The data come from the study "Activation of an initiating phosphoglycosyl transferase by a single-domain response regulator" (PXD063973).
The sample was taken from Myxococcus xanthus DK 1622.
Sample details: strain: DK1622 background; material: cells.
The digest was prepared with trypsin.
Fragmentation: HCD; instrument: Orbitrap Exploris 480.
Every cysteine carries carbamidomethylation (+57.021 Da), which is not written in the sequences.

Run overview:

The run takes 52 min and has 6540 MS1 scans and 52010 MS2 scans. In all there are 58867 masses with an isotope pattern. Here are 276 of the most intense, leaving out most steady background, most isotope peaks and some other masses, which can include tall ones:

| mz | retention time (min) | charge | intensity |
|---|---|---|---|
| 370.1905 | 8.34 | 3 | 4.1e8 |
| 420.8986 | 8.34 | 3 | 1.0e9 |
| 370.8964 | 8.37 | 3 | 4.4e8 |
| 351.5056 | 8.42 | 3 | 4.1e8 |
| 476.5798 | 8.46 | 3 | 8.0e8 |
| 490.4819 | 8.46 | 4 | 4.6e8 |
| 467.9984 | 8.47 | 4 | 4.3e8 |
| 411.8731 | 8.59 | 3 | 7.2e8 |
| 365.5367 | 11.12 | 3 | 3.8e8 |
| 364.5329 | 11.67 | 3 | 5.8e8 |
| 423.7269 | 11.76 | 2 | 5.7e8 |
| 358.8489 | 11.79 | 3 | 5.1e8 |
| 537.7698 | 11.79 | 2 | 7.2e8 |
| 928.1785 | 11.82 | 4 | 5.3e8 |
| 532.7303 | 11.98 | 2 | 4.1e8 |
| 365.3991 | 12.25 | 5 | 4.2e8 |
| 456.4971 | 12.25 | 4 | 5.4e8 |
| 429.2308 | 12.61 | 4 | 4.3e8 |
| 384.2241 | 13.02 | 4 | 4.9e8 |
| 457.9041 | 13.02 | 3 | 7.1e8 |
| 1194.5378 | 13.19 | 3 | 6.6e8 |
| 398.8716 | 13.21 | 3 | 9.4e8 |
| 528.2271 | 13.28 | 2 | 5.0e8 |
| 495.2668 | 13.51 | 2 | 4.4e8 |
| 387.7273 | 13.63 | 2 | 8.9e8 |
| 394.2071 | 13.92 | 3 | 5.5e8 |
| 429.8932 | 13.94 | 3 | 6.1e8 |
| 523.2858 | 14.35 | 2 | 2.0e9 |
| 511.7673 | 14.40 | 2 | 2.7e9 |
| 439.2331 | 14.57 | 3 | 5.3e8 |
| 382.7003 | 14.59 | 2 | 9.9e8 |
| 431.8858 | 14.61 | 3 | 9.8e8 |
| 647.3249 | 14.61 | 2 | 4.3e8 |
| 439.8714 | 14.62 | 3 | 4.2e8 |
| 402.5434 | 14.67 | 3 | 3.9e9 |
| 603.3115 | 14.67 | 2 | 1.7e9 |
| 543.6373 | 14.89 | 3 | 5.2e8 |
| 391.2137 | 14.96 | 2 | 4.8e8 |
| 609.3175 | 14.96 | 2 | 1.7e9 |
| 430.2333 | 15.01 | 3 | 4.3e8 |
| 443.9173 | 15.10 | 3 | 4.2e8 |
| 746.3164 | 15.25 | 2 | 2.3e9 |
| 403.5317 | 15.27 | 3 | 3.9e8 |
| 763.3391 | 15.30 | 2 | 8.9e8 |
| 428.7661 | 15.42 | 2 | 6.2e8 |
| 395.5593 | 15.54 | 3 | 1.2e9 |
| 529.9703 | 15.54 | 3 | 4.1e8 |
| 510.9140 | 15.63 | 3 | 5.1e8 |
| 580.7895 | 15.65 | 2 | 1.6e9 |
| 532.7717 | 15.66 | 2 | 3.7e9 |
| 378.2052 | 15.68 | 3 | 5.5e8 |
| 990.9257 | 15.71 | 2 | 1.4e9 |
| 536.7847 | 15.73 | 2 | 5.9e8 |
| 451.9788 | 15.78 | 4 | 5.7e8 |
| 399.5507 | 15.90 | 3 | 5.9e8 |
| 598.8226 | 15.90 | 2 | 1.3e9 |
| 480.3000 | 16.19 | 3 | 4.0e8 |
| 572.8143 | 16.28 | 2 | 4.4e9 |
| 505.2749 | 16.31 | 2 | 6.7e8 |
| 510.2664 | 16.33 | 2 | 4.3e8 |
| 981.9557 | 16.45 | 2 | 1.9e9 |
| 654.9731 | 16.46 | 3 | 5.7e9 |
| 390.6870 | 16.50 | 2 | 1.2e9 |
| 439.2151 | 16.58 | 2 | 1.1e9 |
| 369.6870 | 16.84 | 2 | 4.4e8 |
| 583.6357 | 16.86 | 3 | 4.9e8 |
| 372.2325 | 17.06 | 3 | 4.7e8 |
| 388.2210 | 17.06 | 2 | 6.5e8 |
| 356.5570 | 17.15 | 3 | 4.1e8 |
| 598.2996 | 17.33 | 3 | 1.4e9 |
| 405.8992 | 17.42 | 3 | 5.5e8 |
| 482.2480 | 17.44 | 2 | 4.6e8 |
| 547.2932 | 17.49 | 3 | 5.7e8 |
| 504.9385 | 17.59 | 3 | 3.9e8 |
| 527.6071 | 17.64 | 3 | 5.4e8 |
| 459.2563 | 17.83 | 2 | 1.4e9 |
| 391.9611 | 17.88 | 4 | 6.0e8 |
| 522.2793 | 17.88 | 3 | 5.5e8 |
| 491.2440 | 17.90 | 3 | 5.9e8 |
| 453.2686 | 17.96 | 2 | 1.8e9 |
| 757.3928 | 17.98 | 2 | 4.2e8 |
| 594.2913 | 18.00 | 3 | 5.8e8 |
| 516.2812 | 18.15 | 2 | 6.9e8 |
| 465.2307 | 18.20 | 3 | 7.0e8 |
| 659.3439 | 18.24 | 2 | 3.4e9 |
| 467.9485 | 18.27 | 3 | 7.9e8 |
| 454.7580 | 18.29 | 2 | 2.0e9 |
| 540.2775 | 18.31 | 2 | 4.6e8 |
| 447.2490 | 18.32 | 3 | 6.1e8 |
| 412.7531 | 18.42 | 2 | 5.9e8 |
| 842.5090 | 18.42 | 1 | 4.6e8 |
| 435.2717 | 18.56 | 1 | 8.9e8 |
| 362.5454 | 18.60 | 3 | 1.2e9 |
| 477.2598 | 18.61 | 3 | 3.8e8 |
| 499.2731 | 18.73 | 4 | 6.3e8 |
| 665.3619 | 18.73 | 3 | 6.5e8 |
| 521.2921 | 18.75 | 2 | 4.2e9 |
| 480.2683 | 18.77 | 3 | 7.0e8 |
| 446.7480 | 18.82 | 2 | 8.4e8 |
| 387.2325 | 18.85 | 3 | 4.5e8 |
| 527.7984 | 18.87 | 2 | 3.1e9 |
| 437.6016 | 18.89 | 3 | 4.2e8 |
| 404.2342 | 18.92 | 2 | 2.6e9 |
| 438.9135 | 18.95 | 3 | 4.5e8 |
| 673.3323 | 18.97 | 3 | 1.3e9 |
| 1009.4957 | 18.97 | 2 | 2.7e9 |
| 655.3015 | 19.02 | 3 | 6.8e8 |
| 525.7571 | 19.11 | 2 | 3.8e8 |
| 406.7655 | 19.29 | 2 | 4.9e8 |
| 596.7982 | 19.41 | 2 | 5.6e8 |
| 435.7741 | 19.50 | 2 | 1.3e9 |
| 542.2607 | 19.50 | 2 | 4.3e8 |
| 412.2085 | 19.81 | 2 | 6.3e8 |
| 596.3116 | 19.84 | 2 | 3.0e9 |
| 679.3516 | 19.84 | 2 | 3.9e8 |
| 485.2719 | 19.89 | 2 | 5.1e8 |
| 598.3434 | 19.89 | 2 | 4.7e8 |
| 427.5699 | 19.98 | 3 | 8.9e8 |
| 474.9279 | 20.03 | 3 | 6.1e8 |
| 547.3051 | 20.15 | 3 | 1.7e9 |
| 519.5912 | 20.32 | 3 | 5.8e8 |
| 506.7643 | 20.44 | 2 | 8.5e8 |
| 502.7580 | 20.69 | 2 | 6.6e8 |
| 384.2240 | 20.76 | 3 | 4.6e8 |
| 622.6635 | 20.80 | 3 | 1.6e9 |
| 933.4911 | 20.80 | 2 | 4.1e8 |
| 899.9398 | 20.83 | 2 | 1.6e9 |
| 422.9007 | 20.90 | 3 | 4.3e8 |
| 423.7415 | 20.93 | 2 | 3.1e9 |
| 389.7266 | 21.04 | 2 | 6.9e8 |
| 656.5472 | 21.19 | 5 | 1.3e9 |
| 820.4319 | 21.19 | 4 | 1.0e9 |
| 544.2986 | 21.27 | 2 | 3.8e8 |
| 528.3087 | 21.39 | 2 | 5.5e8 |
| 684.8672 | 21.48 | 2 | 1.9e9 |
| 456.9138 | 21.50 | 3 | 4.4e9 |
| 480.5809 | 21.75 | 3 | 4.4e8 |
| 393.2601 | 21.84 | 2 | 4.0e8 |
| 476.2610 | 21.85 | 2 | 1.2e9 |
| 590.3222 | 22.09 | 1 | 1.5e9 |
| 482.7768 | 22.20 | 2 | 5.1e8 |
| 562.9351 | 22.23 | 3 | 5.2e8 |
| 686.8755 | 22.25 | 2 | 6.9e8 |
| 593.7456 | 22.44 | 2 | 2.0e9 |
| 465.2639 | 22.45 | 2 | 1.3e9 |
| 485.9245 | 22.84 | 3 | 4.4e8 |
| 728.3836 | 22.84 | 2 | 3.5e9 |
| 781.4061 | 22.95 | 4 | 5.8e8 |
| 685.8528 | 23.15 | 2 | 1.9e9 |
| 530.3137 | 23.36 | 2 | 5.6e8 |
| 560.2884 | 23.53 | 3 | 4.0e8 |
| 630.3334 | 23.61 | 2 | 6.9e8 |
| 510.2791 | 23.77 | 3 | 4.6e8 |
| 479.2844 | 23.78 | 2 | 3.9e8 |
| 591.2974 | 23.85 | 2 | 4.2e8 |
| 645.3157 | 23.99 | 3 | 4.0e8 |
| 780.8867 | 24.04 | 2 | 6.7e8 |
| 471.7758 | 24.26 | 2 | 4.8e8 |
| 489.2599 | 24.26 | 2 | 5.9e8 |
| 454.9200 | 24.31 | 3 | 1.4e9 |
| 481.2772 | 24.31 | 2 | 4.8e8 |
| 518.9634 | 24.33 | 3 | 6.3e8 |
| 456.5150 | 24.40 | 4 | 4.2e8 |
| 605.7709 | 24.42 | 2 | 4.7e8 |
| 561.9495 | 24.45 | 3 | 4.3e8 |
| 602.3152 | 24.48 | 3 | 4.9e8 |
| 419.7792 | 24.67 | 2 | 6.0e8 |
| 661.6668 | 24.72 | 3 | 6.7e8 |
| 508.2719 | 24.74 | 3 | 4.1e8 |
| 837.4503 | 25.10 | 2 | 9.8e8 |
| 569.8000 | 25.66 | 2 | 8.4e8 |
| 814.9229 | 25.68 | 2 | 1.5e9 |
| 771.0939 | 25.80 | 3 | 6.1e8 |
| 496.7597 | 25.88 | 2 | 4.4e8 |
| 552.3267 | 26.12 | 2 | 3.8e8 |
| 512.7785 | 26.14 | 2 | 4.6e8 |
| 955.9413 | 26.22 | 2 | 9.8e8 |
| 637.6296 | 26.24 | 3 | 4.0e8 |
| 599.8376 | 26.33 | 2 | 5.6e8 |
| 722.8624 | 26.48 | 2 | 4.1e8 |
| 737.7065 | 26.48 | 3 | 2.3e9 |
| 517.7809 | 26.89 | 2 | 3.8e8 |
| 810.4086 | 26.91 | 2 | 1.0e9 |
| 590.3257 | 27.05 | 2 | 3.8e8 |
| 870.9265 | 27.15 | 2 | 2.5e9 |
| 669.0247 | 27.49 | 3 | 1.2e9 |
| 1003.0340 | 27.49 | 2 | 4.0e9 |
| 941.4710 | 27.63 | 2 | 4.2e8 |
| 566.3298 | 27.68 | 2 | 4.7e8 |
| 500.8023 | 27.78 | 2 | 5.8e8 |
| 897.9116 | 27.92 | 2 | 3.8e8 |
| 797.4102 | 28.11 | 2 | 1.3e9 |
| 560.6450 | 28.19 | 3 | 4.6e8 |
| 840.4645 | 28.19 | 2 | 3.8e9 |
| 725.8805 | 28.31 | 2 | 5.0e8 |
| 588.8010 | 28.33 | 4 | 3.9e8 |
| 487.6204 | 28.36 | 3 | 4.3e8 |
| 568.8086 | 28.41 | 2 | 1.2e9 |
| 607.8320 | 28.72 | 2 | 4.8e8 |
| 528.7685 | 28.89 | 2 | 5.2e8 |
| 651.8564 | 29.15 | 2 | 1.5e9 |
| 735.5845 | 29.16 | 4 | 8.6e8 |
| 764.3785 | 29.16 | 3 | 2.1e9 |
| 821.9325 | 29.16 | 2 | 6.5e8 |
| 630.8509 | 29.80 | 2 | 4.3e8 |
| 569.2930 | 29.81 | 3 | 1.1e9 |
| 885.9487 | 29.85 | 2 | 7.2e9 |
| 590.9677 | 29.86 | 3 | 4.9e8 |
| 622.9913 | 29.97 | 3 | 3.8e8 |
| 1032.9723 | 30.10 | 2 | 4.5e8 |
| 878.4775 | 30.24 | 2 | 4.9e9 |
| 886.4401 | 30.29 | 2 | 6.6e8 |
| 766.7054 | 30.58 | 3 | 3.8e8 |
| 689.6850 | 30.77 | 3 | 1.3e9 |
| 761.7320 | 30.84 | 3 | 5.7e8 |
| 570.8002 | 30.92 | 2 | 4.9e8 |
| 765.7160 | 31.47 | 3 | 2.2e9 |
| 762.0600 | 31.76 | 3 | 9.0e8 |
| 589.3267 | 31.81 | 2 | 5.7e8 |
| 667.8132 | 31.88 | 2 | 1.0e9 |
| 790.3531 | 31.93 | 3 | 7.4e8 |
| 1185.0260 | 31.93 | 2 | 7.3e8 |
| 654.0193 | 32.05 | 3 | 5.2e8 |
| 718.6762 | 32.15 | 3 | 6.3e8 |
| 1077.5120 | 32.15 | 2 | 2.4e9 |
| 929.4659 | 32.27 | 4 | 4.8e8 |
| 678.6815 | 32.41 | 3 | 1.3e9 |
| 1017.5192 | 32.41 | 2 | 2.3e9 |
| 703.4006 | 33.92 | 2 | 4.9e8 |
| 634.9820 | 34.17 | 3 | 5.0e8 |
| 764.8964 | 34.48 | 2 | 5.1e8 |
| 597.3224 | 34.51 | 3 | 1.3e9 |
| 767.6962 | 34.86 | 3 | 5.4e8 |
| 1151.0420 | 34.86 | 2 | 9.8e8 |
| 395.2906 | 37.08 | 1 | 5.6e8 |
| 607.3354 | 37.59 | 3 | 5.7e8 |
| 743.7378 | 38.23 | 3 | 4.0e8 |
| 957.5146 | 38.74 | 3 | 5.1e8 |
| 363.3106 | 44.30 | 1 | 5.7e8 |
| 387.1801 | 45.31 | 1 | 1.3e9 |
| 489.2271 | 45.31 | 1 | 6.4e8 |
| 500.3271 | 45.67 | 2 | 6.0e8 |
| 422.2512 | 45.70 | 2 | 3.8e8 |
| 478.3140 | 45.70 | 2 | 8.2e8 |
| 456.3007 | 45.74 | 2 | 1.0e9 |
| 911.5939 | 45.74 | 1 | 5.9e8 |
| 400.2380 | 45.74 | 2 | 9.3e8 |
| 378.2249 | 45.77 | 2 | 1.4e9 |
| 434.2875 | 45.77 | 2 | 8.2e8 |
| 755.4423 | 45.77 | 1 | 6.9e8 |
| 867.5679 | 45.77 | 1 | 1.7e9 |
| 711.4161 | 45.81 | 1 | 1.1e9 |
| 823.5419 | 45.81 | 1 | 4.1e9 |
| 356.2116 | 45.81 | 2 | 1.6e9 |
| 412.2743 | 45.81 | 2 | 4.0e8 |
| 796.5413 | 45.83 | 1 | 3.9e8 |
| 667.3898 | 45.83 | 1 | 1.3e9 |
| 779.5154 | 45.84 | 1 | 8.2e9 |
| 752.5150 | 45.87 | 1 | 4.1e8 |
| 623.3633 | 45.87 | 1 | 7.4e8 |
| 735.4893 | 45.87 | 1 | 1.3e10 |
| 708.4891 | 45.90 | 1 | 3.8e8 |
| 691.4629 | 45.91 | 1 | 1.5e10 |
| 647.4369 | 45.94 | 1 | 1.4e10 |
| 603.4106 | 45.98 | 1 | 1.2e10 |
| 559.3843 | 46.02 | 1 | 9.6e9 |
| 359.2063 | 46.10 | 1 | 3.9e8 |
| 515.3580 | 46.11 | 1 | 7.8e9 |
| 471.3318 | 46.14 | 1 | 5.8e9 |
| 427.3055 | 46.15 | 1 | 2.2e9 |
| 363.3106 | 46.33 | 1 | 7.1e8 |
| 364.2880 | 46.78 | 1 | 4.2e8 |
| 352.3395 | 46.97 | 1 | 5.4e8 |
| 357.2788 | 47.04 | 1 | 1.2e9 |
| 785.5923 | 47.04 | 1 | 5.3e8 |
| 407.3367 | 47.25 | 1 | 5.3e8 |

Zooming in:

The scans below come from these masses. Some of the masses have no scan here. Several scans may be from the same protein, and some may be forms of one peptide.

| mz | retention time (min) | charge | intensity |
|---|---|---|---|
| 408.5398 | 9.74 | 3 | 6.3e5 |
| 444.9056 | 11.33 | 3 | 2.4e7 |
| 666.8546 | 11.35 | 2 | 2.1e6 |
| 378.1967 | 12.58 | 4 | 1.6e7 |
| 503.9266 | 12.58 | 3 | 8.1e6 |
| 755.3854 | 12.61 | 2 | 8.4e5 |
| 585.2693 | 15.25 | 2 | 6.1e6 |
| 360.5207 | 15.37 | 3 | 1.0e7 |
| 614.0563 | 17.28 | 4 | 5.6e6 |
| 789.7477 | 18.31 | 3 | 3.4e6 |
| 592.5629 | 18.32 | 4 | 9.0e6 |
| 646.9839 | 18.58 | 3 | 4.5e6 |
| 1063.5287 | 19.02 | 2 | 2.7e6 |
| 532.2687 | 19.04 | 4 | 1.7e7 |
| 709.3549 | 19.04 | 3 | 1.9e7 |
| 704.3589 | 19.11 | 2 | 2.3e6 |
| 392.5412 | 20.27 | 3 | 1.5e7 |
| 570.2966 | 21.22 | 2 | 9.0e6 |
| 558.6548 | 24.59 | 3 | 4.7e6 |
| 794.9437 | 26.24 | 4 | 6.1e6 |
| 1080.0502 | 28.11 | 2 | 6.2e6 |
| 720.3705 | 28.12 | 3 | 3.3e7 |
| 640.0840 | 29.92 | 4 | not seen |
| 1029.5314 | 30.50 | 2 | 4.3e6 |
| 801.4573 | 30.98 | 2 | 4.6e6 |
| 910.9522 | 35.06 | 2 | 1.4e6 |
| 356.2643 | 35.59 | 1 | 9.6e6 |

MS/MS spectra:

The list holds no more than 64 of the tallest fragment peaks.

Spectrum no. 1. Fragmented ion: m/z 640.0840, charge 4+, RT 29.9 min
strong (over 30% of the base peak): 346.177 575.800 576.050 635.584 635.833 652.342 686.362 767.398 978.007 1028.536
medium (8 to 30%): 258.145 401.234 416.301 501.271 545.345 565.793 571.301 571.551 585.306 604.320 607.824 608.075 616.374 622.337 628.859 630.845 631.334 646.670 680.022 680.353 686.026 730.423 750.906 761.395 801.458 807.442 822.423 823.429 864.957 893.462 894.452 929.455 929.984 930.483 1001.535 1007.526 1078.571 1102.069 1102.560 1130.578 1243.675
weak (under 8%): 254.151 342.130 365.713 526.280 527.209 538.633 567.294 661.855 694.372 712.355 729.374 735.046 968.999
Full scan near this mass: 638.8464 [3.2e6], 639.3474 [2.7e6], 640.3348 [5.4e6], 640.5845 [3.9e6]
Marked peaks:
| m/z | ion |
|---|---|
| 416.30 | y3 |
| 545.35 | y4 |
| 616.37 | y5 |
| 730.42 | y6 |
| 365.71 | y6(2+) |
| 801.46 | y7 |
| 401.23 | y7(2+) |
| 1001.54 | y9 |
| 501.27 | y9(2+) |
| 1130.58 | y10 |
| 565.79 | y10(2+) |
| 1243.68 | y11 |
| 622.34 | y11(2+) |
| 750.91 | y13(2+) |
| 807.44 | y14(2+) |
| 538.63 | y14(3+) |
| 864.96 | y15(2+) |
| 978.01 | y17(2+) |
| 652.34 | y17(3+) |
| 1028.54 | y18(2+) |
| 686.03 | y18(3+) |
| 1102.07 | y19(2+) |
| 735.05 | y19(3+) |
| 767.40 | y20(3+) |
| 575.80 | y20(4+) |
| 607.82 | y21(4+) |
| 258.15 | b2 |
| 969.00 | y17-18(2+) |
| 585.31 | b5-18 |
| 635.58 | prec-18(4+) |
| 635.83 | prec-17(4+) |
| 342.13 | internal-PED |
| 346.18 | internal-PFT |
| 712.36 | internal-PEDLEK |
| 576.05 | y20(4+)+i |
| 608.08 | y21(4+)+i |
| 686.36 | y18(3+)+i |
Potential peptides:
#1 EKPFTPEDLEKIEAEANAELKR, 0.99

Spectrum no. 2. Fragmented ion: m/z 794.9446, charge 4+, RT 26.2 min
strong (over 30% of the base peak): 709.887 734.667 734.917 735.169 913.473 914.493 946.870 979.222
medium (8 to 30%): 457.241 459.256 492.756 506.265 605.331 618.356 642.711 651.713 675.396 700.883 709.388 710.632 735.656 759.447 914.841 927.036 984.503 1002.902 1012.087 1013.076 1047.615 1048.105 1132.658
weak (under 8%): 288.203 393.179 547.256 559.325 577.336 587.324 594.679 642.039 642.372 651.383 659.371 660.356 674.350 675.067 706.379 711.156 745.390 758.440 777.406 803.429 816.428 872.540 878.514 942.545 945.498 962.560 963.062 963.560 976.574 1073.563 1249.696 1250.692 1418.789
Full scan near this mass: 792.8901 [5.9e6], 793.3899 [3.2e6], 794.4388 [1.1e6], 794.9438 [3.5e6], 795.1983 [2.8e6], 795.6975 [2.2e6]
Marked peaks:
| m/z | ion |
|---|---|
| 288.20 | y2 |
| 559.33 | y5 |
| 674.35 | y6 |
| 745.39 | y7 |
| 816.43 | y8 |
| 913.47 | y9 |
| 457.24 | y9(2+) |
| 984.50 | y10 |
| 492.76 | y10(2+) |
| 946.87 | y29(3+) |
| 979.22 | y30(3+) |
| 734.67 | y30(4+) |
| 1002.90 | y31(3+) |
| 577.34 | b18(3+) |
| 962.56 | b20(2+) |
| 642.04 | b20(3+) |
| 1012.09 | b21(2+) |
| 675.07 | b21(3+) |
| 1047.62 | b22(2+) |
| 1132.66 | b24(2+) |
| 618.36 | y13-18(2+) |
| 642.37 | b20(3+)+i |
| 642.71 | b20(3+)+2i |
| 675.40 | b21(3+)+i |
| 734.92 | y30(4+)+i |
| 735.17 | y30(4+)+2i |
| 963.06 | b20(2+)+i |
| 963.56 | b20(2+)+2i |
Potential peptides:
#1 AVAPPPVPRPSAPARPAPPPVAVAPAADAAELR, 0.90

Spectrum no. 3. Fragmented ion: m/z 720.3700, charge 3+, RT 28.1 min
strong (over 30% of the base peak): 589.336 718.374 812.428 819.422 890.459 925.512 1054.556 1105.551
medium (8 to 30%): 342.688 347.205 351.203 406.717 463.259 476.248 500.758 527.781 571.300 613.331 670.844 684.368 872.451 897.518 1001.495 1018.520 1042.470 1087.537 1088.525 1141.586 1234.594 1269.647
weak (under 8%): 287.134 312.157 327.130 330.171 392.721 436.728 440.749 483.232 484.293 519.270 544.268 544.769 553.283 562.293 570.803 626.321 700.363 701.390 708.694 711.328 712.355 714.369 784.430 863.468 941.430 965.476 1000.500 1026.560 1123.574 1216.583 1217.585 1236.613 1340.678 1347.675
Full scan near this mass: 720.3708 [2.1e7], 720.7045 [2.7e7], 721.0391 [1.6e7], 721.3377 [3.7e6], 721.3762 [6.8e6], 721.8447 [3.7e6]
Marked peaks:
| m/z | ion |
|---|---|
| 347.21 | y3 |
| 476.25 | y4 |
| 589.34 | y5 |
| 718.37 | y6 |
| 819.42 | y7 |
| 890.46 | y8 |
| 1018.52 | y9 |
| 1105.55 | y10 |
| 553.28 | y10(2+) |
| 1234.59 | y11 |
| 1347.68 | y12 |
| 484.29 | b4 |
| 613.33 | b5 |
| 684.37 | b6 |
| 342.69 | b6(2+) |
| 812.43 | b7 |
| 406.72 | b7(2+) |
| 925.51 | b8 |
| 463.26 | b8(2+) |
| 1054.56 | b9 |
| 527.78 | b9(2+) |
| 1141.59 | b10 |
| 571.30 | b10(2+) |
| 1269.65 | b11 |
| 1340.68 | b12 |
| 670.84 | b12(2+) |
| 700.36 | y6-18 |
| 872.45 | y8-18 |
| 436.73 | y8-18(2+) |
| 1000.50 | y9-18 |
| 1001.50 | y9-17 |
| 500.76 | y9-18(2+) |
| 1087.54 | y10-18 |
| 1088.53 | y10-17 |
| 544.27 | y10-18(2+) |
| 544.77 | y10-17(2+) |
| 1216.58 | y11-18 |
| 519.27 | b9-17(2+) |
| 1123.57 | b10-18 |
| 562.29 | b10-18(2+) |
| 626.32 | b11-18(2+) |
| 784.43 | a7 |
| 897.52 | a8 |
| 1026.56 | a9 |
| 714.37 | prec-18(3+) |
| 287.13 | internal-SQA |
| 1217.59 | y11-18+i |
Potential peptides:
#1 VRDLEAQLESQATELETAR, 0.99

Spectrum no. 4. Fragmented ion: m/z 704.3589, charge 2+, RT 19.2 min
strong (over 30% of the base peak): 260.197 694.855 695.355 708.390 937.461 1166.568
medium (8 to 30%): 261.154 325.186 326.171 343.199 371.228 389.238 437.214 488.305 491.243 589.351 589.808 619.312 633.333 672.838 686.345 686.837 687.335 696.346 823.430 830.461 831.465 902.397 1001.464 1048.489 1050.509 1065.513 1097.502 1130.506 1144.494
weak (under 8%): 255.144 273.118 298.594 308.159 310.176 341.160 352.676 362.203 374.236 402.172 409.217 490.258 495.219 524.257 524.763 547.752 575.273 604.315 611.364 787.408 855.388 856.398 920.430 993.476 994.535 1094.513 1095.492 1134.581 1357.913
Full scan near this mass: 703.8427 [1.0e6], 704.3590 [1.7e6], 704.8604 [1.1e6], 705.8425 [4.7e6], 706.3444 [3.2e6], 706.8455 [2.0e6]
Marked peaks:
| m/z | ion |
|---|---|
| 260.20 | y2 |
| 389.24 | y3 |
| 488.31 | y4 |
| 708.39 | y6 |
| 823.43 | y7 |
| 937.46 | y8 |
| 1065.51 | y9 |
| 1166.57 | y10 |
| 343.20 | b3 |
| 371.23 | y3-18 |
| 920.43 | y8-17 |
| 1048.49 | y9-17 |
| 524.26 | y9-18(2+) |
| 575.27 | y10-17(2+) |
| 325.19 | b3-18 |
| 326.17 | b3-17 |
| 902.40 | b8-18 |
| 1001.46 | b9-18 |
| 1130.51 | b10-18 |
| 695.36 | prec-18(2+) |
| 524.76 | y9-18(2+)+i |
Potential peptides:
#1 QLTQNDGYVEIK, 0.99

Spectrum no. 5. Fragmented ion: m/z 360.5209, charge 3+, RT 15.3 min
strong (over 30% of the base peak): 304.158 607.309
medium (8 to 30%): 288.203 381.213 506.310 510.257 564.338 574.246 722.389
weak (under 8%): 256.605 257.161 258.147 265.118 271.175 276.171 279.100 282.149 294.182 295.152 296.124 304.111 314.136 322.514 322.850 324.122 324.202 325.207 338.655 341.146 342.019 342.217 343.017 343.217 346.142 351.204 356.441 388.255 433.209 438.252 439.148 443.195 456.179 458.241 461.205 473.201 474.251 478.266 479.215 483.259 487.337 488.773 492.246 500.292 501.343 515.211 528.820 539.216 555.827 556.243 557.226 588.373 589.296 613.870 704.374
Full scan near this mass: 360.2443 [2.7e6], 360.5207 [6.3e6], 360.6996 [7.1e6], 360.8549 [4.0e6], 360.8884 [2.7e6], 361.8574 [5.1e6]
Marked peaks:
| m/z | ion |
|---|---|
| 288.20 | y2 |
| 506.31 | y4 |
| 722.39 | y6 |
| 483.26 | y8(2+) |
| 473.20 | b4 |
| 574.25 | b5 |
| 271.18 | y2-17 |
| 342.22 | y3-17 |
| 704.37 | y6-18 |
| 474.25 | y8-18(2+) |
| 341.15 | b3-17 |
| 456.18 | b4-17 |
| 556.24 | b5-18 |
| 557.23 | b5-17 |
Potential peptides:
#1 NDKDTFALR, 0.99

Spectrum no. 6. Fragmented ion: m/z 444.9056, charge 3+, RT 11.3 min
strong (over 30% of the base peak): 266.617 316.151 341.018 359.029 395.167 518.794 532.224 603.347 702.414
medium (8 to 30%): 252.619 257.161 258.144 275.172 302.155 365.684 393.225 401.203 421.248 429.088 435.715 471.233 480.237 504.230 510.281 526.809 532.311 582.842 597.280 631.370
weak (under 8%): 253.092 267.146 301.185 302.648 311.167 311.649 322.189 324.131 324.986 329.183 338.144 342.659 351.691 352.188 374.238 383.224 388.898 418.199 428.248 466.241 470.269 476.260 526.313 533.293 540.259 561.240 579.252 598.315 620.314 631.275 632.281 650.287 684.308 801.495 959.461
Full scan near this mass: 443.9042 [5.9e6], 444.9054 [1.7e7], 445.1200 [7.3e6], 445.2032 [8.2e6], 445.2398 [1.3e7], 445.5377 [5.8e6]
Marked peaks:
| m/z | ion |
|---|---|
| 275.17 | y2 |
| 374.24 | y3 |
| 532.31 | y5 |
| 603.35 | y6 |
| 702.41 | y7 |
| 801.50 | y8 |
| 598.32 | y12(2+) |
| 253.09 | b2 |
| 324.13 | b3 |
| 395.17 | b4 |
| 532.22 | b5 |
| 266.62 | b5(2+) |
| 316.15 | b6(2+) |
| 365.68 | b7(2+) |
| 401.20 | b8(2+) |
| 959.46 | b10 |
| 480.24 | b10(2+) |
| 257.16 | y2-18 |
| 258.14 | y2-17 |
| 428.25 | y4-17 |
| 435.72 | b9-18(2+) |
| 471.23 | b10-18(2+) |
| 504.23 | a5 |
| 329.18 | internal-VASA |
Potential peptides:
#1 HDAAHVVASAVQK, 0.99
Likely interfering peptide: AEHGPSASGM[+15.9949]AFR/3 at m/z 445.20, with y2 322.19, b3 338.14, y3 393.23, y4 540.26, b6 579.25, y5 597.28, b7 650.29, y6 684.31

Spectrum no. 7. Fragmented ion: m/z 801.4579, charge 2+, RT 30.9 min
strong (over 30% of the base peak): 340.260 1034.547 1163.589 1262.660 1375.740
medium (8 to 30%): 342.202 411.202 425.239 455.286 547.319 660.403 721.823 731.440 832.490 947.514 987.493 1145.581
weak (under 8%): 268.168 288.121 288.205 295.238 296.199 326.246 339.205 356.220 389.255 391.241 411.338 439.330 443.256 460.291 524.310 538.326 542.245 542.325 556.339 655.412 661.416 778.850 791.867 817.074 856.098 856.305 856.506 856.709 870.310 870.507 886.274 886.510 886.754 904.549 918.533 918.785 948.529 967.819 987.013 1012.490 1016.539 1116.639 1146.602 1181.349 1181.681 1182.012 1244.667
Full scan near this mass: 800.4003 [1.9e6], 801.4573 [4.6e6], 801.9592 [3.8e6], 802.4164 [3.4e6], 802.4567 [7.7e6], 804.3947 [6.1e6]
Marked peaks:
| m/z | ion |
|---|---|
| 288.21 | y2 |
| 389.26 | y3 |
| 460.29 | y4 |
| 547.32 | y5 |
| 660.40 | y6 |
| 731.44 | y7 |
| 832.49 | y8 |
| 947.51 | y9 |
| 1034.55 | y10 |
| 1163.59 | y11 |
| 1262.66 | y12 |
| 1375.74 | y13 |
| 340.26 | b3 |
| 439.33 | b4 |
| 655.41 | b6 |
| 443.26 | y4-17 |
| 1016.54 | y10-18 |
| 1145.58 | y11-18 |
| 1244.67 | y12-18 |
| 288.12 | internal-DTA |
| 326.25 | internal-LIV |
| 342.20 | internal-IVE |
| 455.29 | internal-LIVE |
Potential peptides:
#1 ILIVESDTALSATLR, 0.99

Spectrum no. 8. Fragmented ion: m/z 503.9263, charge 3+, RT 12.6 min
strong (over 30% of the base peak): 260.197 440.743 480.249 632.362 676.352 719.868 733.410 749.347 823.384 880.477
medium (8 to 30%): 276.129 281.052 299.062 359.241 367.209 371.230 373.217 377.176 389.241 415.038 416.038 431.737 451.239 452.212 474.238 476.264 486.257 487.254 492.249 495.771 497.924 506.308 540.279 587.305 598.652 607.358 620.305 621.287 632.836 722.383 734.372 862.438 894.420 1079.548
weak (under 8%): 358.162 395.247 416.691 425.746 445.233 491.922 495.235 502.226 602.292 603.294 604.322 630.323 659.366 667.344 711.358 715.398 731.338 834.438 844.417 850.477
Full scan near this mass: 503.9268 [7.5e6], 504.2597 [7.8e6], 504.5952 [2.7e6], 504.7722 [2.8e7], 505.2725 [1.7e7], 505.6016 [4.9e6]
Marked peaks:
| m/z | ion |
|---|---|
| 359.24 | y3 |
| 506.31 | y4 |
| 607.36 | y5 |
| 722.38 | y6 |
| 850.48 | y7 |
| 425.75 | y7(2+) |
| 1079.55 | y9 |
| 540.28 | y9(2+) |
| 604.32 | y10(2+) |
| 632.84 | y11(2+) |
| 676.35 | y12(2+) |
| 451.24 | y12(3+) |
| 719.87 | y13(2+) |
| 480.25 | y13(3+) |
| 452.21 | b9(2+) |
| 667.34 | y12-18(2+) |
| 711.36 | y13-17(2+) |
| 497.92 | prec-18(3+) |
Potential peptides:
#1 ASSGKNDKDTFALR, 0.99
Likely interfering peptide: GAFTKDELK/2 at m/z 504.77, with y2 260.20, y3 389.24, b6 620.31, y5 632.36, y6 733.41, b7 749.35, y7 880.48

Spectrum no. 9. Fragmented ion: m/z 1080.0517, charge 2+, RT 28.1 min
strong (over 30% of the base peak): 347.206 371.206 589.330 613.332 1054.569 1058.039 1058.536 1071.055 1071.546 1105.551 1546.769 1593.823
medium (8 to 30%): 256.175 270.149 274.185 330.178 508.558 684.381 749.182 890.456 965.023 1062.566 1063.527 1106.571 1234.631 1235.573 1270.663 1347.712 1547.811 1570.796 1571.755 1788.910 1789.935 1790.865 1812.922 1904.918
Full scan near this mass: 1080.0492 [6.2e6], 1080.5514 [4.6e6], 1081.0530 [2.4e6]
The same neutral mass as scan 3, in a different charge state and at about the same time. Recurring here: that scan's b5, b6, b9, y3, y5, y8 and y10.
Marked peaks:
| m/z | ion |
|---|---|
| 347.21 | y3 |
| 589.33 | y5 |
| 890.46 | y8 |
| 1105.55 | y10 |
| 1546.77 | y14 |
| 1788.91 | y16 |
| 256.18 | b2 |
| 371.21 | b3 |
| 613.33 | b5 |
| 684.38 | b6 |
| 1054.57 | b9 |
| 1570.80 | b14 |
| 1812.92 | b16 |
| 330.18 | y3-17 |
| 1071.06 | prec-18(2+) |
| 1071.55 | prec-17(2+) |
Potential peptides:
#1 VRDLEAQLESQATELETAR, 0.90

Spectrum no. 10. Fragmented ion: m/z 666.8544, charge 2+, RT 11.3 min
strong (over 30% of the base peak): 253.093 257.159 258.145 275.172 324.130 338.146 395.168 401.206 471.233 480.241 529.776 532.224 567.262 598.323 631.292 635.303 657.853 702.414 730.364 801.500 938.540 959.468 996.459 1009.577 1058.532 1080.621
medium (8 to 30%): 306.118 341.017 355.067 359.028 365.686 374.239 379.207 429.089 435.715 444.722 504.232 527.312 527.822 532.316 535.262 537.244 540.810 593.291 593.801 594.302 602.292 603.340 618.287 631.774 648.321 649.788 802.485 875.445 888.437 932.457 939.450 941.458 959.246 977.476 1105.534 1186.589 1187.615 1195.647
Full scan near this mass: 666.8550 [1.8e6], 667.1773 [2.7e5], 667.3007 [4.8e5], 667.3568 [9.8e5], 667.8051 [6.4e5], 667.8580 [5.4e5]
The same neutral mass as scan 6, at another charge and at about the same time. Shared peaks include scan 6's b10, b10(2+), y2, y3, y5, y6, y7 and y12(2+).
Marked peaks:
| m/z | ion |
|---|---|
| 275.17 | y2 |
| 374.24 | y3 |
| 532.32 | y5 |
| 603.34 | y6 |
| 702.41 | y7 |
| 938.54 | y9 |
| 1009.58 | y10 |
| 1080.62 | y11 |
| 540.81 | y11(2+) |
| 1195.65 | y12 |
| 598.32 | y12(2+) |
| 253.09 | b2 |
| 324.13 | b3 |
| 395.17 | b4 |
| 532.22 | b5 |
| 631.29 | b6 |
| 730.36 | b7 |
| 365.69 | b7(2+) |
| 401.21 | b8(2+) |
| 888.44 | b9 |
| 444.72 | b9(2+) |
| 959.47 | b10 |
| 480.24 | b10(2+) |
| 1058.53 | b11 |
| 529.78 | b11(2+) |
| 1186.59 | b12 |
| 593.80 | b12(2+) |
| 257.16 | y2-18 |
| 258.15 | y2-17 |
| 306.12 | b3-18 |
| 435.72 | b9-18(2+) |
| 941.46 | b10-18 |
| 471.23 | b10-18(2+) |
| 504.23 | a5 |
| 657.85 | prec-18(2+) |
| 379.21 | internal-AAHV |
| 594.30 | b12(2+)+i |
Potential peptides:
#1 HDAAHVVASAVQK, 0.99

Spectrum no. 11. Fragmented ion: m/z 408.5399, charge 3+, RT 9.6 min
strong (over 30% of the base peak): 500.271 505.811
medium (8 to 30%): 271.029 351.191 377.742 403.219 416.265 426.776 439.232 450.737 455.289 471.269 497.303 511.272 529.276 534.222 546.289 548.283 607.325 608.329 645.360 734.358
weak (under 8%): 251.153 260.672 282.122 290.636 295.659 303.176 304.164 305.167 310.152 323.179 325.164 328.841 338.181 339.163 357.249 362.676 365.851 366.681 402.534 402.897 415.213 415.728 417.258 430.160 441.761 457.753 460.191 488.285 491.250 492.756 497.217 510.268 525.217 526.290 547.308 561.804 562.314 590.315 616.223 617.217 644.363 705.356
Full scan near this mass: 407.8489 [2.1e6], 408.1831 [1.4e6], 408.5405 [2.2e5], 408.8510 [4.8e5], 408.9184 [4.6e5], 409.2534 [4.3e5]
Marked peaks:
| m/z | ion |
|---|---|
| 303.18 | y2 |
| 416.27 | y3 |
| 547.31 | y4 |
| 644.36 | y5 |
| 457.75 | y7(2+) |
| 526.29 | y8(2+) |
| 290.64 | b5(2+) |
| 339.16 | b6(2+) |
| 282.12 | a3 |
| 402.53 | prec-18(3+) |
Potential peptides:
#1 GDHRNPMLQR, 0.90

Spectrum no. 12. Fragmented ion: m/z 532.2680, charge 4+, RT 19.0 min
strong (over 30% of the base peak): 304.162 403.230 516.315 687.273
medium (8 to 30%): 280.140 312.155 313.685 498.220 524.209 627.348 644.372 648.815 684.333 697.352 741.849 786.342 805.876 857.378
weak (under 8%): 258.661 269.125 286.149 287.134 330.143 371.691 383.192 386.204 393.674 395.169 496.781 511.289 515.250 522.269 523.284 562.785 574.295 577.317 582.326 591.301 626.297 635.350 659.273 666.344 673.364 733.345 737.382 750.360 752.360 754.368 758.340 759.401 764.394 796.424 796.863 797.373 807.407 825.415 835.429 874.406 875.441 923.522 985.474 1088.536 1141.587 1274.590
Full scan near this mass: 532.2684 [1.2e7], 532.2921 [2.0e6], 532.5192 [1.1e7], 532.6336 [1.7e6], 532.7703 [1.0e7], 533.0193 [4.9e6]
Marked peaks:
| m/z | ion |
|---|---|
| 304.16 | y2 |
| 403.23 | y3 |
| 516.32 | y4 |
| 258.66 | y4(2+) |
| 644.37 | y5 |
| 759.40 | y6 |
| 1141.59 | y10 |
| 635.35 | y11(2+) |
| 280.14 | b3 |
| 395.17 | b4 |
| 524.21 | b5 |
| 687.27 | b6 |
| 786.34 | b7 |
| 393.67 | b7(2+) |
| 857.38 | b8 |
| 985.47 | b9 |
| 591.30 | b11(2+) |
| 648.82 | b12(2+) |
| 684.33 | b13(2+) |
| 741.85 | b14(2+) |
| 805.88 | b15(2+) |
| 286.15 | y2-18 |
| 287.13 | y2-17 |
| 386.20 | y3-17 |
| 627.35 | y5-17 |
| 313.69 | y5-18(2+) |
| 371.69 | y6-17(2+) |
| 562.79 | y10-17(2+) |
| 796.86 | b15-18(2+) |
| 312.16 | internal-PVD |
| 383.19 | internal-PVDA |
| 498.22 | internal-PVDAD |
Potential peptides:
#1 AHADEYVAKPVDADQLVER, 0.99

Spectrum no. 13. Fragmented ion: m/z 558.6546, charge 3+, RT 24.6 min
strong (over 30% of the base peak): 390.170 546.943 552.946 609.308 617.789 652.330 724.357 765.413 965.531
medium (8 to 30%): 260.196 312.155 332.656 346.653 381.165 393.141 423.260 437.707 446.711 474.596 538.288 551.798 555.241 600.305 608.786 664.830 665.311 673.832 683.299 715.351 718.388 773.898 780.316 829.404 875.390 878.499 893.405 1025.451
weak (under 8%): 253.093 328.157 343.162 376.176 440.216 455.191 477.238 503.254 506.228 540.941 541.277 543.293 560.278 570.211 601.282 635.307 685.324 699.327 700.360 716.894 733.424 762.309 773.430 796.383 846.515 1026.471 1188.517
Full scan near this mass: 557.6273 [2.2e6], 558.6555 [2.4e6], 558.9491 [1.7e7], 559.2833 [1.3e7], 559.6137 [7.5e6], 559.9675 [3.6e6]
Marked peaks:
| m/z | ion |
|---|---|
| 733.42 | y6 |
| 846.52 | y7 |
| 716.89 | y12(2+) |
| 773.43 | y13(2+) |
| 601.28 | b5 |
| 700.36 | b6 |
Potential peptides:
#1 KLDEDVKLQIFTPK, 0.90
Likely interfering peptide: QVTEDHSLLNDYLK/3 at m/z 558.95, with y2 260.20, y3 423.26, y4 538.29, y5 652.33, y6 765.41, y7 878.50, y8 965.53

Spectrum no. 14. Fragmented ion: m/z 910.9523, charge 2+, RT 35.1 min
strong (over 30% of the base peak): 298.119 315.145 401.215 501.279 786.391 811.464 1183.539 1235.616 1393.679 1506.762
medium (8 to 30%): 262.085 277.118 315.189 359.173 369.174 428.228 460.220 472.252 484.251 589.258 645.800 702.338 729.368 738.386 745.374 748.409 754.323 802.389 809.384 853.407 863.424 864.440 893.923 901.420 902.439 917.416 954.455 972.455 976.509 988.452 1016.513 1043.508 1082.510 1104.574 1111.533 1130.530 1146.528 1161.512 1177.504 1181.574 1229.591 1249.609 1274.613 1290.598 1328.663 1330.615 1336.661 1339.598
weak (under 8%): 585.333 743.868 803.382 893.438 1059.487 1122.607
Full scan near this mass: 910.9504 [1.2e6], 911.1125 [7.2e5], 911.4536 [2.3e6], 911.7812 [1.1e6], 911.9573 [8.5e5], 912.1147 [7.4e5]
Marked peaks:
| m/z | ion |
|---|---|
| 401.22 | y3 |
| 472.25 | y4 |
| 585.33 | y5 |
| 748.41 | y6 |
| 863.42 | y7 |
| 976.51 | y8 |
| 1104.57 | y9 |
| 1235.62 | y10 |
| 1336.66 | y11 |
| 1393.68 | y12 |
| 1506.76 | y13 |
| 315.15 | b2 |
| 428.23 | b3 |
| 745.37 | y13-17(2+) |
| 298.12 | b2-17 |
| 902.44 | prec-17(2+) |
Potential peptides:
#1 WQLGTMQLDYLAPER, 0.99

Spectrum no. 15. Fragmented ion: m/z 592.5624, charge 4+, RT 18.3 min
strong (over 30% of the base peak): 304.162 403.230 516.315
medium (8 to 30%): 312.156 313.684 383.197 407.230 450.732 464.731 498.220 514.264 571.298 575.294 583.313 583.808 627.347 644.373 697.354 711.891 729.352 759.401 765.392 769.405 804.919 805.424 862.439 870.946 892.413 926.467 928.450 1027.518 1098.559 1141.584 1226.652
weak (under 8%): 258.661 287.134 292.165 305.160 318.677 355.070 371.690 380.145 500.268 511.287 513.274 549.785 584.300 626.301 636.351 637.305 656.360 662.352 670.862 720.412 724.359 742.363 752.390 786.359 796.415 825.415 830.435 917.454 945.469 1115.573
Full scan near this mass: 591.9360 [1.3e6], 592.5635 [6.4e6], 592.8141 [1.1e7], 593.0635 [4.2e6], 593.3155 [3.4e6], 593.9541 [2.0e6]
Against scan 12, this peptide measures about 241.18 Da heavier. Shared peaks include that scan's y2, y3, y4, y4(2+), y5, y6 and y10. Moved by the same mass, divided by the ion's charge: scan 12's b4 to 636.35 (b6 here), b5 to 765.39 (b7 here), b6 to 928.45 (b8 here), b7 to 1027.52 (b9 here), b7(2+) to 514.26 (b9(2+) here).
Marked peaks:
| m/z | ion |
|---|---|
| 304.16 | y2 |
| 403.23 | y3 |
| 516.32 | y4 |
| 258.66 | y4(2+) |
| 644.37 | y5 |
| 759.40 | y6 |
| 830.44 | y7 |
| 945.47 | y8 |
| 1141.58 | y10 |
| 571.30 | y10(2+) |
| 670.86 | y12(2+) |
| 636.35 | b6 |
| 318.68 | b6(2+) |
| 765.39 | b7 |
| 383.20 | b7(2+) |
| 928.45 | b8 |
| 464.73 | b8(2+) |
| 1027.52 | b9 |
| 514.26 | b9(2+) |
| 1098.56 | b10 |
| 549.79 | b10(2+) |
| 1226.65 | b11 |
| 662.35 | b12(2+) |
| 711.89 | b13(2+) |
| 769.41 | b14(2+) |
| 513.27 | b14(3+) |
| 804.92 | b15(2+) |
| 862.44 | b16(2+) |
| 575.29 | b16(3+) |
| 926.47 | b17(2+) |
| 287.13 | y2-17 |
| 627.35 | y5-17 |
| 313.68 | y5-18(2+) |
| 371.69 | y6-17(2+) |
| 796.42 | b15-17(2+) |
| 917.45 | b17-18(2+) |
| 312.16 | internal-PVD |
| 498.22 | internal-PVDAD |
| 805.42 | b15(2+)+i |
Potential peptides:
#1 LKAHADEYVAKPVDADQLVER, 0.99

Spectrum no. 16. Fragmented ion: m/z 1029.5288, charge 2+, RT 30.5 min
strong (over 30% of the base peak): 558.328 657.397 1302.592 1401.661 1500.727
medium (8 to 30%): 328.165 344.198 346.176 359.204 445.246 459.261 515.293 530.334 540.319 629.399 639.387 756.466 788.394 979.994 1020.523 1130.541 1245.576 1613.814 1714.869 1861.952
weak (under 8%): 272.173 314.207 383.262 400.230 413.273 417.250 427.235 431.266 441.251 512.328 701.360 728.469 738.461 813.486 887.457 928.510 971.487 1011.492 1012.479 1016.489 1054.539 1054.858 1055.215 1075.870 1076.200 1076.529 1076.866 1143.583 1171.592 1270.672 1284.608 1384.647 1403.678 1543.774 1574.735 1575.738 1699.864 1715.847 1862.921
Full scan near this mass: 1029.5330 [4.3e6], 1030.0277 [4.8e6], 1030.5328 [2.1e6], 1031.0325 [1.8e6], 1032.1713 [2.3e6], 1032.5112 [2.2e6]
Marked peaks:
| m/z | ion |
|---|---|
| 272.17 | y2 |
| 359.20 | y3 |
| 515.29 | y5 |
| 701.36 | y7 |
| 788.39 | y8 |
| 887.46 | y9 |
| 1016.49 | y10 |
| 1130.54 | y11 |
| 1245.58 | y12 |
| 1302.59 | y13 |
| 1401.66 | y14 |
| 1500.73 | y15 |
| 1613.81 | y16 |
| 1714.87 | y17 |
| 1861.95 | y18 |
| 979.99 | y19(2+) |
| 344.20 | b3 |
| 445.25 | b4 |
| 558.33 | b5 |
| 657.40 | b6 |
| 756.47 | b7 |
| 813.49 | b8 |
| 928.51 | b9 |
| 1171.59 | b11 |
| 1270.67 | b12 |
| 1543.77 | b15 |
| 1699.86 | b17 |
| 441.25 | y4-17 |
| 1384.65 | y14-17 |
| 971.49 | y19-17(2+) |
| 427.24 | b4-18 |
| 540.32 | b5-18 |
| 639.39 | b6-18 |
| 738.46 | b7-18 |
| 417.25 | a4 |
| 530.33 | a5 |
| 629.40 | a6 |
| 728.47 | a7 |
| 1020.52 | prec-18(2+) |
| 314.21 | internal-TLV |
| 328.17 | internal-PFT-18 |
| 346.18 | internal-PFT |
| 413.27 | internal-TLVV |
| 459.26 | internal-PFTL |
Potential peptides:
#1 VPFTLVVGDNEVSGEGVSPR, 0.99

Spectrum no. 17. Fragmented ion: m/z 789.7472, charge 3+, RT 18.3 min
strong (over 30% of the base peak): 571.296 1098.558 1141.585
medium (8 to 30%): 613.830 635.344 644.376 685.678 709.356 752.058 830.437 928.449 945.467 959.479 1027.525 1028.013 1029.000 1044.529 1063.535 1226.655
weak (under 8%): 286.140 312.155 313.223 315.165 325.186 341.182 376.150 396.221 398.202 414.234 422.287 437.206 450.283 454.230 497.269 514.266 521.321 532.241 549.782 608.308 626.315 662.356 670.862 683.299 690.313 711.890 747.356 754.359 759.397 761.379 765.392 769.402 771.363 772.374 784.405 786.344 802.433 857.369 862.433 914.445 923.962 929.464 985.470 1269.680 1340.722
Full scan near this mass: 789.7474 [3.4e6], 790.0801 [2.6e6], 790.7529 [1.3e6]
The same neutral mass as scan 15, at another charge and at about the same time. Shared peaks include that scan's b16(2+), y5, y6, y7, y8, y10, y10(2+) and y12(2+).
Marked peaks:
| m/z | ion |
|---|---|
| 644.38 | y5 |
| 759.40 | y6 |
| 830.44 | y7 |
| 945.47 | y8 |
| 1044.53 | y9 |
| 1141.59 | y10 |
| 571.30 | y10(2+) |
| 1269.68 | y11 |
| 635.34 | y11(2+) |
| 1340.72 | y12 |
| 670.86 | y12(2+) |
| 923.96 | y16(2+) |
| 959.48 | y17(2+) |
| 1028.01 | y18(2+) |
| 685.68 | y18(3+) |
| 1063.54 | y19(2+) |
| 709.36 | y19(3+) |
| 752.06 | y20(3+) |
| 313.22 | b3 |
| 450.28 | b4 |
| 521.32 | b5 |
| 765.39 | b7 |
| 928.45 | b8 |
| 1027.53 | b9 |
| 514.27 | b9(2+) |
| 1098.56 | b10 |
| 549.78 | b10(2+) |
| 1226.66 | b11 |
| 613.83 | b11(2+) |
| 662.36 | b12(2+) |
| 711.89 | b13(2+) |
| 769.40 | b14(2+) |
| 862.43 | b16(2+) |
| 422.29 | a4 |
| 286.14 | internal-VDA |
| 312.16 | internal-PVD |
Potential peptides:
#1 LKAHADEYVAKPVDADQLVER, 0.99

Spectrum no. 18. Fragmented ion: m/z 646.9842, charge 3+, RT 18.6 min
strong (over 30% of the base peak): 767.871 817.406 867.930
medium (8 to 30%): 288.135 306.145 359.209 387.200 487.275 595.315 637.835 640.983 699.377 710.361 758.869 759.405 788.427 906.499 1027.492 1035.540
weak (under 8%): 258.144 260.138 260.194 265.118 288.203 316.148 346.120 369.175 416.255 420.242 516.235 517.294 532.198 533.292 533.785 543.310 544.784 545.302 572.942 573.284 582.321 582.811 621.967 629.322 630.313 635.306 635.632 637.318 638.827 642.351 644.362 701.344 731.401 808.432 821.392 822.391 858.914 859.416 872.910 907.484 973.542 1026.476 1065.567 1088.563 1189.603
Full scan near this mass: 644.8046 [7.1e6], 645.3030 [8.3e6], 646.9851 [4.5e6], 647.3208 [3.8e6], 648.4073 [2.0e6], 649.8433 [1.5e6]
Marked peaks:
| m/z | ion |
|---|---|
| 288.20 | y2 |
| 416.26 | y3 |
| 545.30 | y4 |
| 644.36 | y5 |
| 731.40 | y6 |
| 788.43 | y7 |
| 973.54 | y9 |
| 487.28 | y9(2+) |
| 1088.56 | y10 |
| 544.78 | y10(2+) |
| 1189.60 | y11 |
| 595.32 | y11(2+) |
| 710.36 | y13(2+) |
| 767.87 | y14(2+) |
| 817.41 | y15(2+) |
| 867.93 | y16(2+) |
| 306.15 | b3 |
| 637.32 | y12-17(2+) |
| 701.34 | y13-18(2+) |
| 758.87 | y14-18(2+) |
| 858.91 | y16-18(2+) |
| 859.42 | y16-17(2+) |
| 288.14 | b3-18 |
| 387.20 | b4-18 |
| 640.98 | prec-18(3+) |
| 316.15 | internal-TVD |
Potential peptides:
#1 GFTVDETTDGKGSVEQIR, 0.99

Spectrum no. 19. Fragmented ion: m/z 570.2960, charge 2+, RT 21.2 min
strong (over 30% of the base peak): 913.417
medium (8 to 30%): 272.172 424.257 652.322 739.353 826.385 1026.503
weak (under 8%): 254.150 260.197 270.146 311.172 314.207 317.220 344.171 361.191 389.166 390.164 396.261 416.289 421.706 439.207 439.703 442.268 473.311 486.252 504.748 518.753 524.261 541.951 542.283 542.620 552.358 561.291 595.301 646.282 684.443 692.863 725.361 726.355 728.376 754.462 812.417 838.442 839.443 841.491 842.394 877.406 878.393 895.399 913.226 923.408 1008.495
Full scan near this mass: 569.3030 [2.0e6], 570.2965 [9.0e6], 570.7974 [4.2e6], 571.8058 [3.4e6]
Marked peaks:
| m/z | ion |
|---|---|
| 524.26 | y3 |
| 595.30 | y4 |
| 652.32 | y5 |
| 739.35 | y6 |
| 826.39 | y7 |
| 913.42 | y8 |
| 1026.50 | y9 |
| 314.21 | b3 |
| 344.17 | y2-17 |
| 895.40 | y8-18 |
| 1008.50 | y9-18 |
| 504.75 | y9-18(2+) |
| 561.29 | prec-18(2+) |
Potential peptides:
#1 ILSSSGAYWR, 0.99

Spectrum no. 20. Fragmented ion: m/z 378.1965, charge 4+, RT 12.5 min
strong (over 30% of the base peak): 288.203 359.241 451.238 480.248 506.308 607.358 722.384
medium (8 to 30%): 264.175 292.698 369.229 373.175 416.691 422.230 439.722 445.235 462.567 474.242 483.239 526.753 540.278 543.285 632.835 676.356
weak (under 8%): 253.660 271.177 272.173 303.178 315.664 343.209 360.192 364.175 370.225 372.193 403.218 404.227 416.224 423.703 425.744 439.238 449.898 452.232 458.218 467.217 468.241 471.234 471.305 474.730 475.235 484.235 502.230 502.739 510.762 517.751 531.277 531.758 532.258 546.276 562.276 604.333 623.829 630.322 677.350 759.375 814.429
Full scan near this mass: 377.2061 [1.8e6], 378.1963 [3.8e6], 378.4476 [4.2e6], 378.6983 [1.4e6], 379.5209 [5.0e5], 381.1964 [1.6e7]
The same neutral mass as scan 8, at another charge and at about the same time. Shared peaks include that scan's y6, y7(2+), y9(2+), y10(2+), y11(2+), y12(2+), y12(3+) and y13(3+).
Marked peaks:
| m/z | ion |
|---|---|
| 288.20 | y2 |
| 359.24 | y3 |
| 506.31 | y4 |
| 253.66 | y4(2+) |
| 607.36 | y5 |
| 722.38 | y6 |
| 425.74 | y7(2+) |
| 540.28 | y9(2+) |
| 604.33 | y10(2+) |
| 403.22 | y10(3+) |
| 632.84 | y11(2+) |
| 422.23 | y11(3+) |
| 676.36 | y12(2+) |
| 451.24 | y12(3+) |
| 480.25 | y13(3+) |
| 502.74 | b10(2+) |
| 271.18 | y2-17 |
| 531.28 | y9-18(2+) |
| 531.76 | y9-17(2+) |
| 623.83 | y11-18(2+) |
| 532.26 | y9-17(2+)+i |
Potential peptides:
#1 ASSGKNDKDTFALR, 0.99

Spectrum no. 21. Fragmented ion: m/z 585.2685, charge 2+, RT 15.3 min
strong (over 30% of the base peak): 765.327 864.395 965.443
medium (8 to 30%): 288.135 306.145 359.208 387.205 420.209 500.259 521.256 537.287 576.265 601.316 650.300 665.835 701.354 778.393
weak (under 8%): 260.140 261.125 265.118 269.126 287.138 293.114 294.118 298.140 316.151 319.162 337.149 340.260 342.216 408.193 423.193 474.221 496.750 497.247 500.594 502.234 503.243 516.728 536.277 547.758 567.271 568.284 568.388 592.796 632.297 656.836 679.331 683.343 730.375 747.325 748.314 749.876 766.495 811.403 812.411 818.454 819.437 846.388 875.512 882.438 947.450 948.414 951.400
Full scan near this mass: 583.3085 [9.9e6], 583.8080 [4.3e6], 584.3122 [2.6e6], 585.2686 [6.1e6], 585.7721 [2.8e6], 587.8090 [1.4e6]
Marked peaks:
| m/z | ion |
|---|---|
| 319.16 | y3 |
| 420.21 | y4 |
| 521.26 | y5 |
| 650.30 | y6 |
| 765.33 | y7 |
| 864.40 | y8 |
| 965.44 | y9 |
| 306.15 | b3 |
| 503.24 | y5-18 |
| 846.39 | y8-18 |
| 948.41 | y9-17 |
| 474.22 | y9-18(2+) |
| 547.76 | y10-18(2+) |
| 288.14 | b3-18 |
| 387.21 | b4-18 |
| 502.23 | b5-18 |
| 576.27 | prec-18(2+) |
| 298.14 | internal-TVD-18 |
| 316.15 | internal-TVD |
Potential peptides:
#1 GFTVDETTDGK, 0.99

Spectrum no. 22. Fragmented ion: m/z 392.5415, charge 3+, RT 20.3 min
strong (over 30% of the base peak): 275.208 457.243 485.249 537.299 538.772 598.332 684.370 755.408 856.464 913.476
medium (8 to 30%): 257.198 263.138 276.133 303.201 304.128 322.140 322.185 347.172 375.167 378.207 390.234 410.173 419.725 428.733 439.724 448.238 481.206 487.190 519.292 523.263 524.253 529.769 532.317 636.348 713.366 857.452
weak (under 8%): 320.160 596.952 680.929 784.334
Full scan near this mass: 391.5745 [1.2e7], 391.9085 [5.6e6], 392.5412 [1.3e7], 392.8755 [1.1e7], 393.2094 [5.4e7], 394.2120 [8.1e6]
Marked peaks:
| m/z | ion |
|---|---|
| 275.21 | y2 |
| 390.23 | y3 |
| 537.30 | y4 |
| 684.37 | y5 |
| 755.41 | y6 |
| 378.21 | y6(2+) |
| 856.46 | y7 |
| 428.73 | y7(2+) |
| 913.48 | y8 |
| 457.24 | y8(2+) |
| 538.77 | y9(2+) |
| 263.14 | b2 |
| 320.16 | b3 |
| 257.20 | y2-18 |
| 519.29 | y4-18 |
| 419.73 | y7-18(2+) |
| 448.24 | y8-18(2+) |
| 529.77 | y9-18(2+) |
| 304.13 | internal-YGT-18 |
| 322.14 | internal-YGT |
| 410.17 | internal-FFD |
| 481.21 | internal-AFFD |
Potential peptides:
#1 VYGTAFFDKK, 0.99

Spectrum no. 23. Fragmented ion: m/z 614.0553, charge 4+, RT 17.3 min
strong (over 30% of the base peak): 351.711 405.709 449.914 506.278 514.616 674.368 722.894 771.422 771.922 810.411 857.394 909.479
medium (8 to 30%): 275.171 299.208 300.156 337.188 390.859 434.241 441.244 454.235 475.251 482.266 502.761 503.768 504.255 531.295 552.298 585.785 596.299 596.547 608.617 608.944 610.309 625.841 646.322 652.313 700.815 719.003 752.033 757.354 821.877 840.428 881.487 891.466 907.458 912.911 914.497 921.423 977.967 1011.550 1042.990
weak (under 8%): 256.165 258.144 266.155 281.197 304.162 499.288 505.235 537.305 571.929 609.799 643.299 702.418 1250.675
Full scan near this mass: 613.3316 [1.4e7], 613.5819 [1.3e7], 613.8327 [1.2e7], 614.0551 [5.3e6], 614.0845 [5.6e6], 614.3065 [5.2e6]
Marked peaks:
| m/z | ion |
|---|---|
| 304.16 | y2 |
| 585.79 | y11(2+) |
| 390.86 | y11(3+) |
| 643.30 | y12(2+) |
| 700.82 | y13(2+) |
| 757.35 | y14(2+) |
| 505.24 | y14(3+) |
| 821.88 | y15(2+) |
| 857.39 | y16(2+) |
| 571.93 | y16(3+) |
| 921.42 | y17(2+) |
| 977.97 | y18(2+) |
| 652.31 | y18(3+) |
| 719.00 | y20(3+) |
| 752.03 | y21(3+) |
| 596.30 | y22(4+) |
| 299.21 | b3 |
| 499.29 | b5 |
| 912.91 | y17-17(2+) |
| 281.20 | b3-18 |
| 482.27 | b5-17 |
| 609.80 | prec-17(4+) |
| 300.16 | internal-VAE |
| 596.55 | y22(4+)+i |
Potential peptides:
#1 AKVAELQAELDDSRGAASHAEER, 0.99
Likely interfering peptide: KHASLTGDVPPPPAAPPDVKAEQK/4 at m/z 613.33, with y2 275.17, y4 475.25, y6 702.42, b8 810.41, b9 909.48, y8 914.50, y9 1011.55, y12 1250.68

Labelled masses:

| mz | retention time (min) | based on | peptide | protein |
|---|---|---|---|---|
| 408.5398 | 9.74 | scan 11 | GDHRNPMLQR | thrS |
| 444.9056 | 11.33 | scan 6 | HDAAHVVASAVQK | thrS |
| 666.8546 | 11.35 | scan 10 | HDAAHVVASAVQK | thrS |
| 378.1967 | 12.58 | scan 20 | ASSGKNDKDTFALR | frzS |
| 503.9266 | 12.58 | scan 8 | ASSGKNDKDTFALR | frzS |
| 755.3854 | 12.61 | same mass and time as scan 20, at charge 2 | ASSGKNDKDTFALR | frzS |
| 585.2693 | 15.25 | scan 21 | GFTVDETTDGK | frzS |
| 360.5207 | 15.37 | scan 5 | NDKDTFALR | frzS |
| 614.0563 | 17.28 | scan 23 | AKVAELQAELDDSRGAASHAEER | frzS |
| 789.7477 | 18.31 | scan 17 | LKAHADEYVAKPVDADQLVER | frzS |
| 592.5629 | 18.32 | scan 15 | LKAHADEYVAKPVDADQLVER | frzS |
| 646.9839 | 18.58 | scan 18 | GFTVDETTDGKGSVEQIR | frzS |
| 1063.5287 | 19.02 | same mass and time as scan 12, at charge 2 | AHADEYVAKPVDADQLVER | frzS |
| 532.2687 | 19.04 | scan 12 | AHADEYVAKPVDADQLVER | frzS |
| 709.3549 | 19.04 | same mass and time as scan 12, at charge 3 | AHADEYVAKPVDADQLVER | frzS |
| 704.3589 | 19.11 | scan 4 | QLTQNDGYVEIK | thrS |
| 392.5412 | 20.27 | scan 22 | VYGTAFFDKK | thrS |
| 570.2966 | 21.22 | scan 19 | ILSSSGAYWR | thrS |
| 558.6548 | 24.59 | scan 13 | KLDEDVKLQIFTPK | thrS |
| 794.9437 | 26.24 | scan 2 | AVAPPPVPRPSAPARPAPPPVAVAPAADAAELR | frzS |
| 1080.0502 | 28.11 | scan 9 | VRDLEAQLESQATELETAR | frzS |
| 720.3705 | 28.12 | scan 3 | VRDLEAQLESQATELETAR | frzS |
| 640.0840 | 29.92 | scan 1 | EKPFTPEDLEKIEAEANAELKR | thrS |
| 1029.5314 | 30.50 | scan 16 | VPFTLVVGDNEVSGEGVSPR | thrS |
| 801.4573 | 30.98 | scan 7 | ILIVESDTALSATLR | frzS |
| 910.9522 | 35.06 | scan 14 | WQLGTMQLDYLAPER | thrS |
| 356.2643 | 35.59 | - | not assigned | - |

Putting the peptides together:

- Scans 1, 4, 6, 10, 11, 13, 14, 16, 19 and 22: 9 peptides of Threonine--tRNA ligase (thrS, Q1D6E3). These scans cover residues 54-67, 77-89, 113-134, 203-232, 288-299, 485-499 and 597-616 of its 642 residues.
- Scans 2, 3, 5, 7, 8, 9, 12, 15, 17, 18, 20, 21 and 23: 10 peptides of Response regulator FrzS (frzS, Q1D4U9). These scans cover residues 5-19, 26-43, 95-115, 252-284 and 288-343 of its 562 residues.